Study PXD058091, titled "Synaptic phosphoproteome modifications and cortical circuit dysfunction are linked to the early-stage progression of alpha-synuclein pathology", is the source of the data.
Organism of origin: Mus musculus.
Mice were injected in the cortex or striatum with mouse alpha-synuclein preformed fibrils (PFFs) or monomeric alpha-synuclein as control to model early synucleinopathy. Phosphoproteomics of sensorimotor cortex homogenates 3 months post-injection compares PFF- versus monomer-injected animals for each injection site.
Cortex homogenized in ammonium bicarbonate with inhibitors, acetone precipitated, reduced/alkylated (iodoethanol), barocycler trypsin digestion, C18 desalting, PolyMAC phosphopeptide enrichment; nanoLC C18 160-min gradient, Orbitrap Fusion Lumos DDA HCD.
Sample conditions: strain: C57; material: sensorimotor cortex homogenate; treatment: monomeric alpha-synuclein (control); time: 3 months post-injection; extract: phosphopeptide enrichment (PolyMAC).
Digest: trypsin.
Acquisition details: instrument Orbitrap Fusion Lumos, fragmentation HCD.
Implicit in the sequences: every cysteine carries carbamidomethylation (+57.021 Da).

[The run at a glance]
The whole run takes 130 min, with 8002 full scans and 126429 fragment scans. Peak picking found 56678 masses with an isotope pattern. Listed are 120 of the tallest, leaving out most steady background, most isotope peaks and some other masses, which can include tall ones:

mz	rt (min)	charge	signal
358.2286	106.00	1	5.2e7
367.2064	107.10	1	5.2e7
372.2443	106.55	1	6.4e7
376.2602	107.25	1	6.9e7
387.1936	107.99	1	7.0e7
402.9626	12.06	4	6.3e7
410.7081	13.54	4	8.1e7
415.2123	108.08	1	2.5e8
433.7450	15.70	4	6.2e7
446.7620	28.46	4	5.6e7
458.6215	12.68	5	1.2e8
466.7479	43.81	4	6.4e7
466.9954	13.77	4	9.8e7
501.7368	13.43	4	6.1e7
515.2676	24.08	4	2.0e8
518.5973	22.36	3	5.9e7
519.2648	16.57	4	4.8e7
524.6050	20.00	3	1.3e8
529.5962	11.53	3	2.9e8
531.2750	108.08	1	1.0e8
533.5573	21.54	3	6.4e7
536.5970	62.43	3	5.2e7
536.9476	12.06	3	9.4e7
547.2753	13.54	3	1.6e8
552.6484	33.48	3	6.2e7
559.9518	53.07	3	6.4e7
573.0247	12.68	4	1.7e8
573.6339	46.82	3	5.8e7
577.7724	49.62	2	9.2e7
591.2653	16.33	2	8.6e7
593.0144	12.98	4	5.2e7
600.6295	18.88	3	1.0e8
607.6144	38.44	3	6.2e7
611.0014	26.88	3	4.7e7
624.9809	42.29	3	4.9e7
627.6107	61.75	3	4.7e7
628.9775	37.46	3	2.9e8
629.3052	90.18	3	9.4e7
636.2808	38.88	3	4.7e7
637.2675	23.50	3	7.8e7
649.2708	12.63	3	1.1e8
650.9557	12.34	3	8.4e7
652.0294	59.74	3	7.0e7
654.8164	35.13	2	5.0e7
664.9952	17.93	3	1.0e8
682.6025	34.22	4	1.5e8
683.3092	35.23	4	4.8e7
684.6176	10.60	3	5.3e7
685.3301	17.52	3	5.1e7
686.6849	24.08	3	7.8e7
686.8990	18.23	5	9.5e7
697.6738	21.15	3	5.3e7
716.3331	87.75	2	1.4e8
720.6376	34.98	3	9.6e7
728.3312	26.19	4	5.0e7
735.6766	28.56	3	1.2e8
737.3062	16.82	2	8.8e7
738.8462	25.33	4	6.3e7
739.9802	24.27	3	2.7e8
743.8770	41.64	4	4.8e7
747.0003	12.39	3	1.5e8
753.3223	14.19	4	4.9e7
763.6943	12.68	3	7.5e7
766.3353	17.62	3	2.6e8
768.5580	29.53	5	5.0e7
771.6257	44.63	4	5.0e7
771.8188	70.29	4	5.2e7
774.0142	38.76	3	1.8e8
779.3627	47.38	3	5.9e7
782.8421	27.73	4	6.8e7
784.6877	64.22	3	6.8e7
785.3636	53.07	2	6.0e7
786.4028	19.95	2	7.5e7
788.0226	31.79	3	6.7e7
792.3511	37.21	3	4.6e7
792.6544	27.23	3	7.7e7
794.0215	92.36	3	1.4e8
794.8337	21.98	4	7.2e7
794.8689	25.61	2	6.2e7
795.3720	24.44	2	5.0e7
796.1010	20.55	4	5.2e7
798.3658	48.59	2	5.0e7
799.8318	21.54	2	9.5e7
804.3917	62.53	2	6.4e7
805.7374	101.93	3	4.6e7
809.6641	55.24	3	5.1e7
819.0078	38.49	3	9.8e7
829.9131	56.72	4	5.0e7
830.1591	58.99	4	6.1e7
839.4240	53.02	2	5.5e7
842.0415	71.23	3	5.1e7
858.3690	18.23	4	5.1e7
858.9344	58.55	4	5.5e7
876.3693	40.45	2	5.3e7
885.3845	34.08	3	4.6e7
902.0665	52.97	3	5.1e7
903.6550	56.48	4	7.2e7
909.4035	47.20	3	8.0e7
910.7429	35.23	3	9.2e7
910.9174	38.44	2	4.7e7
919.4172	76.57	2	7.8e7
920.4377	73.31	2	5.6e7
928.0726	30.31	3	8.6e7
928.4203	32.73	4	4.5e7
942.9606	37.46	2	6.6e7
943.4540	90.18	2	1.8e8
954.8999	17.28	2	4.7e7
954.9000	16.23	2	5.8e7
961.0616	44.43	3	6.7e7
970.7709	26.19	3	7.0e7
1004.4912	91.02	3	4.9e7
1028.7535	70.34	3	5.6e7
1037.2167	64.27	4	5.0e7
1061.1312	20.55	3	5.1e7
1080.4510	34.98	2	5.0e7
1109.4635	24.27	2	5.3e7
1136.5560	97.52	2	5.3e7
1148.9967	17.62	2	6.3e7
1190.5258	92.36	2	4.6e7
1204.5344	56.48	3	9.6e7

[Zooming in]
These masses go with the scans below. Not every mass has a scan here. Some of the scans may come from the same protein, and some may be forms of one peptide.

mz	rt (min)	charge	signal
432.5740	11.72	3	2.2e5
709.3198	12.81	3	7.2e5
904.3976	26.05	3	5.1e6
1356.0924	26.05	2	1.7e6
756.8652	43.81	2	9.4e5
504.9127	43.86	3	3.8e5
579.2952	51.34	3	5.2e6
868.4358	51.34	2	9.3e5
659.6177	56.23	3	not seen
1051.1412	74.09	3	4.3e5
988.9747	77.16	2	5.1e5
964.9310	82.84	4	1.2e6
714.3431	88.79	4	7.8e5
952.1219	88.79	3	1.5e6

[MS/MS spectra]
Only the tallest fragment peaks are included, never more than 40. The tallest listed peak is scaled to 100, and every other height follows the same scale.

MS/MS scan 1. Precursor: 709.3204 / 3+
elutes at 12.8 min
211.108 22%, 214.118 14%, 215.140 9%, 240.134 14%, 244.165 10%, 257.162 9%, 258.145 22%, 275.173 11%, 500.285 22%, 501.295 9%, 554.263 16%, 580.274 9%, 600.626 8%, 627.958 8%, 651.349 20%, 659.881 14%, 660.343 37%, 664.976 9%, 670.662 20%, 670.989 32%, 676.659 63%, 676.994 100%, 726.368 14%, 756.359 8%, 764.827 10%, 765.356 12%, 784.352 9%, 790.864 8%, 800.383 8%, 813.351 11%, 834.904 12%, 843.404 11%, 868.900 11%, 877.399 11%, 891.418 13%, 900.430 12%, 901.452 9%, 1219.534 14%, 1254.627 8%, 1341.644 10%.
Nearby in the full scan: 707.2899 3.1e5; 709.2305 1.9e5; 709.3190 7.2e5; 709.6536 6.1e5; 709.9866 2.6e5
Peak assignments: y2 +QK at 275.17, y4 +PQ at 500.29, y6 +PE at 726.37, y13^2+ at 784.35, y2-H2O at 257.16, y2-NH3 at 258.15, y11-H3PO4 at 1254.63, y12-H3PO4 at 1341.64, y15-H3PO4^2+ at 843.40, y16-H3PO4^2+ at 900.43, b2-H2O at 211.11, b7-H2O at 756.36, b16-H3PO4^2+ at 877.40, precursor-H3PO4^3+ at 676.66, internal PEPQQ at 580.27, precursor-H3PO4^3+ iso1 at 676.99
Possible sequences:
1) (+42.01)-SVNSEKSSSS(+79.97)ERPEPQQK, probability 30%
2) (+42.01)-SVNSEKSSS(+79.97)SERPEPQQK, probability 25%
3) (+42.01)-SVNSEKSS(+79.97)SSERPEPQQK, probability 15%
4) (+42.01)-SVNSEKS(+79.97)SSSERPEPQQK, probability 15%
These differ only in where the modification sits.

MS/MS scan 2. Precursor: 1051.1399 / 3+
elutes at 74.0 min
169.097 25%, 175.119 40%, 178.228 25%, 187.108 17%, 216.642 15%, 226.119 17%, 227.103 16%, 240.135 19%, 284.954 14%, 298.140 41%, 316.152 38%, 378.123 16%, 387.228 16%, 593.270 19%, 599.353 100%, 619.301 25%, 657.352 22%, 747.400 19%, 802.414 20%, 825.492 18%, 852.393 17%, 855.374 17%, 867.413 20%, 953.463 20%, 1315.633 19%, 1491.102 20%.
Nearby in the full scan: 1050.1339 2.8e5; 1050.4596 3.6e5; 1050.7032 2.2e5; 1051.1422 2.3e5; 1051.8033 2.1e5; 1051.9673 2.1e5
Peak assignments: y1 +R at 175.12, y5 at 619.30, y6 +K at 747.40, b2 +VS at 187.11, b3 +E at 316.15, y11-H3PO4 at 1315.63, b2-H2O at 169.10, b3-H2O at 298.14
Possible sequences:
1) VSEVIGTVSNTVAQNAS(+79.97)PTS(+79.97)WDKSVEER with an M+1 precursor, probability 20%
2) VSEVIGTVSNTVAQNAS(+79.97)PT(+79.97)SWDKSVEER with an M+1 precursor, probability 10%
3) VSEVIGTVS(+79.97)NTVAQNASPTS(+79.97)WDKSVEER with an M+1 precursor, probability 5%
These differ only in where the modification sits.

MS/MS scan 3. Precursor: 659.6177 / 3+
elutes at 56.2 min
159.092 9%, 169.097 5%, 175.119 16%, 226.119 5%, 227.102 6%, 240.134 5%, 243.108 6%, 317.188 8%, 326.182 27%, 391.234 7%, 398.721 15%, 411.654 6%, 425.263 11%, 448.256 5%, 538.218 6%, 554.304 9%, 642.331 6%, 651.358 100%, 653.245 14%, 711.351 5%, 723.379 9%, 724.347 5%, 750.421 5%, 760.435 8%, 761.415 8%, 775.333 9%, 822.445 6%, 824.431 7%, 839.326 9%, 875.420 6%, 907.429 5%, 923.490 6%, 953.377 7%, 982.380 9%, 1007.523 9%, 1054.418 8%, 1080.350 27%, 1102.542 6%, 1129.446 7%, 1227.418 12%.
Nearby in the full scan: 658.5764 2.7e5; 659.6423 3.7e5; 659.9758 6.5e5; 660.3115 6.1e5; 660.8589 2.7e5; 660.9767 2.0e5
Peak assignments: y1 +R at 175.12, y3 +LH at 425.26, y4 +E at 554.30, y5 +P at 651.36, y5^2+ at 326.18, y6 +V at 750.42, b9 at 1080.35, b10 +F at 1227.42, b9-H3PO4 at 982.38, b10-H3PO4 at 1129.45, internal PE at 227.10
Possible sequences:
1) S(+79.97)SIHSEEDDFVPELHR, probability 40%
2) SS(+79.97)IHSEEDDFVPELHR, probability 25%
3) SSIHS(+79.97)EEDDFVPELHR, probability 25%
These differ only in where the modification sits.

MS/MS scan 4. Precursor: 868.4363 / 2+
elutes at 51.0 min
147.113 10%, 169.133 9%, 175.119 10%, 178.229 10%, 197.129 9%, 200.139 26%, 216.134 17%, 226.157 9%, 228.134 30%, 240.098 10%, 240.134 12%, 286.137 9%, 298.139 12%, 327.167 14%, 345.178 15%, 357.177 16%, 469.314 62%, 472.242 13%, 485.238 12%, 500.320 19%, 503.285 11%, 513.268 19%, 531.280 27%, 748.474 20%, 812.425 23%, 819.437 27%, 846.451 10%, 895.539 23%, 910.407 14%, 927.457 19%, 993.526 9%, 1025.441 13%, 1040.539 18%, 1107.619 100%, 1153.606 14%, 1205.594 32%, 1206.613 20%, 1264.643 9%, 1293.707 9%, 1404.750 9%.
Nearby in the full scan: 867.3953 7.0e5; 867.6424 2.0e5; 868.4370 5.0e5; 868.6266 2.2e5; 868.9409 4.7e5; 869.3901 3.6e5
Peak assignments: y1 +K at 147.11, y4 +PPK at 469.31, y7 +PLS(+79.97) at 846.45, y8 +F at 993.53, y10 +PD at 1205.59, b2 +SK at 216.13, b3 +E at 345.18, b5 +SV at 531.28, y7-H3PO4 at 748.47, y8-H3PO4 at 895.54, y10-H3PO4 at 1107.62, b3-H2O at 327.17, b5-H2O at 513.27, b9-H2O^2+ at 485.24, a5 at 503.29, internal VP-CO at 169.13, internal VP at 197.13, internal PK at 226.16
Possible sequences:
1) SKESVPDFPLS(+79.97)PPKK, probability 99%

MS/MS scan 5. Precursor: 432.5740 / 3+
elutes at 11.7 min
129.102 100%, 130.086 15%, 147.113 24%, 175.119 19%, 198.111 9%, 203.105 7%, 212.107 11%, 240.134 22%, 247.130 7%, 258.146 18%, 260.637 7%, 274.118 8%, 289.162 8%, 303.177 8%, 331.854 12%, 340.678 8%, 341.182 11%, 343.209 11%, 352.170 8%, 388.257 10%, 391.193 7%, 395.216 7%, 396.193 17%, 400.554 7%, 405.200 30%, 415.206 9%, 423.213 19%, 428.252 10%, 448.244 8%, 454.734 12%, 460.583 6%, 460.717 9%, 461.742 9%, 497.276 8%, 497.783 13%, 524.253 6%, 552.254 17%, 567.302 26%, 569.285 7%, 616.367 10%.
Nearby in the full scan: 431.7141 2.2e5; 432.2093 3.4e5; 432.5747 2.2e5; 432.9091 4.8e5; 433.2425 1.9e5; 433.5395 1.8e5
Peak assignments: y1 +K at 147.11, y3 +LQ at 388.26, y5 +EV at 616.37, b3 +REH at 423.21, b3^2+ at 212.11, b4 +E at 552.25, b5^2+ +K at 340.68, b6^2+ +E at 405.20, b7^2+ +V at 454.73, y1-H2O at 129.10, y1-NH3 at 130.09, y2-NH3 at 258.15, y7-H2O^2+ at 428.25, y8-NH3^2+ at 497.28, b3-H2O^2+ at 203.11, b6-H2O^2+ at 396.19, a3 at 395.22
Possible sequences:
1) REHEKEVLQK, probability 99%

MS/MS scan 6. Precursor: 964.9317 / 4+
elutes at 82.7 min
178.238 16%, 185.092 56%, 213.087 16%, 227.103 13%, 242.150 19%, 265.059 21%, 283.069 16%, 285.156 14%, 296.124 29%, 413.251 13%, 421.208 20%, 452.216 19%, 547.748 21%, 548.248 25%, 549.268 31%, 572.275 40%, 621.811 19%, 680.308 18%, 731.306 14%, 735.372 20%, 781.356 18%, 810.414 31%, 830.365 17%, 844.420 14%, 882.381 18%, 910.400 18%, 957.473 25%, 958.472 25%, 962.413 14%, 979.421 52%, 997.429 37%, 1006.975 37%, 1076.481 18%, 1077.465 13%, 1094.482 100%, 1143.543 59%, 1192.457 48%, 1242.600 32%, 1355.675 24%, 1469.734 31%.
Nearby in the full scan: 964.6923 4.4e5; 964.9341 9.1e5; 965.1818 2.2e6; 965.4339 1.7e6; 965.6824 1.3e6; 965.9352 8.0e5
Peak assignments: y2 +S(+79.97)P at 283.07, y10 at 1192.46, b4 at 285.16, b5 +K at 413.25, b10 at 810.41, b11 +F at 957.47, b13 +GE at 1143.54, b13^2+ at 572.28, b14 +V at 1242.60, b14^2+ at 621.81, b16 +LN at 1469.73, b16^2+ at 735.37, y2-H3PO4 at 185.09, y2-H2O at 265.06, y9-H3PO4 at 997.43, y10-H3PO4 at 1094.48, internal EP at 227.10, internal EPPP at 421.21, internal PPEQ at 452.22, internal PPPEQ at 549.27, internal PPPEQM at 680.31, b11 iso1 at 958.47
Possible sequences:
1) VGGAKPAGGDFGEVLNSTANATSTMTTEPPPEQMTES(+79.97)P, probability 90%

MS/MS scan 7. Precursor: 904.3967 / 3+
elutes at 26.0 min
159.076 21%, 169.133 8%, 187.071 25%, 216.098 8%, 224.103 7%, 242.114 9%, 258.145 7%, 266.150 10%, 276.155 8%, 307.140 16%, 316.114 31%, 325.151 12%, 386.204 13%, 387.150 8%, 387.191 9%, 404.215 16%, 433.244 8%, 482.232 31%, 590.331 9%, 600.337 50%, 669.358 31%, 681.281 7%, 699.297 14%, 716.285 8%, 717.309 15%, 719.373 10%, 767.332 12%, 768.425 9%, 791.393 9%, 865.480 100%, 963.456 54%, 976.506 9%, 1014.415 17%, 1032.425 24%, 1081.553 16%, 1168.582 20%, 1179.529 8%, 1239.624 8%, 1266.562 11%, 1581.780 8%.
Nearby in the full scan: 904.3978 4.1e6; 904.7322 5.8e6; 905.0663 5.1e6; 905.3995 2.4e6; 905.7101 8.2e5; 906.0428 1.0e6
Peak assignments: y2 +EK at 276.16, y3 +Q at 404.22, y5 +PV at 600.34, y6 +S(+79.97) at 767.33, y8 +PV at 963.46, y8^2+ at 482.23, y10 +SE at 1179.53, y11 +S at 1266.56, b2 +DA at 187.07, b3 +E at 316.11, b4 +A at 387.15, b8 at 716.29, b11 +SQT at 1032.43, y2-H2O at 258.15, y3-H2O at 386.20, y3-NH3 at 387.19, y6-H3PO4 at 669.36, y7-H3PO4 at 768.43, y8-H3PO4 at 865.48, y8-H3PO4^2+ at 433.24, y10-H3PO4 at 1081.55, y11-H3PO4 at 1168.58, y12-H3PO4 at 1239.62, y16-H3PO4 at 1581.78, y16-H3PO4^2+ at 791.39, b11-H2O at 1014.42, a2 at 159.08, internal SQ at 216.10, internal PGS-H2O at 224.10, internal PGS at 242.11
Possible sequences:
1) DAEAGGSQSQTPGSTASSEPVS(+79.97)PVQEK, probability 99%

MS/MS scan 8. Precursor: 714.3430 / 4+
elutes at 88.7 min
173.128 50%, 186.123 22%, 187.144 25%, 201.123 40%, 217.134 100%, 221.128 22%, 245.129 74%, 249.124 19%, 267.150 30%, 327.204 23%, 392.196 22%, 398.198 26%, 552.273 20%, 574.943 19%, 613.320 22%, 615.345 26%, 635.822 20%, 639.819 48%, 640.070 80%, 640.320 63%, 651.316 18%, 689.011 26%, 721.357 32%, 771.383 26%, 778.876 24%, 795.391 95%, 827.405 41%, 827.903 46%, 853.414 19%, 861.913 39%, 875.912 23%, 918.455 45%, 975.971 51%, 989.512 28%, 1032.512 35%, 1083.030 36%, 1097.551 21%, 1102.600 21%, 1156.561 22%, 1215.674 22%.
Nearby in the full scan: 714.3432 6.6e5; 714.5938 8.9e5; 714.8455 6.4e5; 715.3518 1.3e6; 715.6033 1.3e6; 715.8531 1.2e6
Peak assignments: y7 at 795.39, y7^2+ at 398.20, y10 +SSK at 1097.55, y11^2+ +K at 613.32, y14^2+ +TDD at 778.88, y15^2+ +P at 827.41, b2 +LS at 201.12, y16-H3PO4^2+ at 861.91, y17-H3PO4^2+ at 918.46, y18-H3PO4^2+ at 975.97, y19-H3PO4^2+ at 1032.51, y20-H3PO4^2+ at 1083.03, y21-H3PO4^2+ at 1156.56, a2 at 173.13, internal PFF at 392.20, internal PFFTLD at 721.36, y15^2+ iso1 at 827.90
Possible sequences:
1) LSPFFTLDLS(+79.97)PTDDKSSKPSSFTEK, probability 99%

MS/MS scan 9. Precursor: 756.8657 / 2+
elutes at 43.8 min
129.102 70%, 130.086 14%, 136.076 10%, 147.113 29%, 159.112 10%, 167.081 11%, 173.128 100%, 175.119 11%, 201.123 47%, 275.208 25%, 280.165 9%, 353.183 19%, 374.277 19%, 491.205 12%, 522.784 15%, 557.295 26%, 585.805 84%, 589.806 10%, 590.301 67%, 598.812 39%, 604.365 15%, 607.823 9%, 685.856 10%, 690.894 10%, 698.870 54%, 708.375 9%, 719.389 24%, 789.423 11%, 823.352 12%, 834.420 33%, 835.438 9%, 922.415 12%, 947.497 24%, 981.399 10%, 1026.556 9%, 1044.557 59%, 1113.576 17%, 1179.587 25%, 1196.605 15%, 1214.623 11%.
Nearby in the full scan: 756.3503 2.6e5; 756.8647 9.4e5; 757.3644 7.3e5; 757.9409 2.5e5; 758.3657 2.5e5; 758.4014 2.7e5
Peak assignments: y1 +K at 147.11, y2 +K at 275.21, y3 +V at 374.28, y5 +TE at 604.37, y6 +D at 719.39, y7 +D at 834.42, y8 +L at 947.50, y9 +P at 1044.56, y9^2+ at 522.78, b2 +SL at 201.12, y1-H2O at 129.10, y1-NH3 at 130.09, y10-H3PO4 at 1113.58, y10-H3PO4^2+ at 557.30, y11-H3PO4 at 1214.62, a2 at 173.13
Possible sequences:
1) SLTS(+79.97)PLDDTEVKK, probability 99%

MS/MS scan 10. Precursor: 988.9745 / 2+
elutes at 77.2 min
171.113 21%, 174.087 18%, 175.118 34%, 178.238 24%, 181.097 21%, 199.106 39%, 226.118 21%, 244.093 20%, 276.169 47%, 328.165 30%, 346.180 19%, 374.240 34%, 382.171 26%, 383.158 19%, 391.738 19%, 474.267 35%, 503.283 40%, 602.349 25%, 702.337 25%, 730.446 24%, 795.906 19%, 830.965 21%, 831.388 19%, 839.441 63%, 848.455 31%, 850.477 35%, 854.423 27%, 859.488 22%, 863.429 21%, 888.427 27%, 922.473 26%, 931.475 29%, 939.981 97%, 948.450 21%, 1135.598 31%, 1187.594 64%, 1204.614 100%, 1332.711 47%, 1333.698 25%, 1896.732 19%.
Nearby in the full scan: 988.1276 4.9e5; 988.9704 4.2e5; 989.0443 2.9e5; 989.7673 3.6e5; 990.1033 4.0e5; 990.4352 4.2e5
Peak assignments: y3 +NLK at 374.24, y4 +E at 503.28, y5 +V at 602.35, y6 +K at 730.45, y7 +E at 859.49, y9 +FE at 1135.60, y14^2+ at 888.43, y10-H3PO4 at 1204.61, y11-H3PO4 at 1332.71, y13-NH3^2+ at 831.39, y14-H3PO4^2+ at 839.44, b4-H2O at 382.17, b4-NH3 at 383.16, a2 at 174.09, precursor-H3PO4^2+ at 939.98, internal PT-CO at 171.11, internal PT-H2O at 181.10, internal PT at 199.11, internal EN at 244.09, internal FK at 276.17, internal PTFK at 474.27
Possible sequences:
1) NSPTFKS(+79.97)FEEKVENLK, probability 99%

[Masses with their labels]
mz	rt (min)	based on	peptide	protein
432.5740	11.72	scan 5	REHEKEVLQK	Stmn1
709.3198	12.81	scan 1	(+42.01)-SVNSEKSSSS(+79.97)ERPEPQQK (site uncertain)	Srpk2
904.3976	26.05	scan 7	DAEAGGSQSQTPGSTASSEPVS(+79.97)PVQEK	Arhgap32
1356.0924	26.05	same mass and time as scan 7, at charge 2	DAEAGGSQSQTPGSTASSEPVS(+79.97)PVQEK	Arhgap32
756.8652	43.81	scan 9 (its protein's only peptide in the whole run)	SLTS(+79.97)PLDDTEVKK	Vapb (rests on one peptide)
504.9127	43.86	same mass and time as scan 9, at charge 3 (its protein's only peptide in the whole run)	SLTS(+79.97)PLDDTEVKK	Vapb (rests on one peptide)
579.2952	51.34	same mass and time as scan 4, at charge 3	SKESVPDFPLS(+79.97)PPKK	Stmn1
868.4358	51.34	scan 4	SKESVPDFPLS(+79.97)PPKK	Stmn1
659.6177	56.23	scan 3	S(+79.97)SIHSEEDDFVPELHR (site uncertain)	Arhgap32
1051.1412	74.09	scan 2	VSEVIGTVSNTVAQNAS(+79.97)PTS(+79.97)WDKSVEER with an M+1 precursor (only a guess)	Arhgap32, if the peptide is right
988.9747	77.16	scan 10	NSPTFKS(+79.97)FEEKVENLK	Tpd52 (or a close relative)
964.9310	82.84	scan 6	VGGAKPAGGDFGEVLNSTANATSTMTTEPPPEQMTES(+79.97)P	Tpd52 (or a close relative)
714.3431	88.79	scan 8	LSPFFTLDLS(+79.97)PTDDKSSKPSSFTEK	Arhgap32
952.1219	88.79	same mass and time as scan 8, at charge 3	LSPFFTLDLS(+79.97)PTDDKSSKPSSFTEK	Arhgap32

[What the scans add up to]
- Scans 3, 7 and 8: 3 peptides of Rho GTPase-activating protein 32 (Arhgap32, Q811P8). These scans cover residues 43-58 and 835-886 of its 2089 residues. Scan 2 may belong here too.
- Scans 4 and 5: 2 peptides of Stathmin (Stmn1, P54227). These scans cover residues 28-42 and 76-85 of its 149 residues.
- Scans 6 and 10: 2 peptides of Isoform 3 of Tumor protein D52 (Tpd52, Q62393-3). These scans cover residues 144-159 and 162-199 of its 199 residues. Each could also come from a close relative.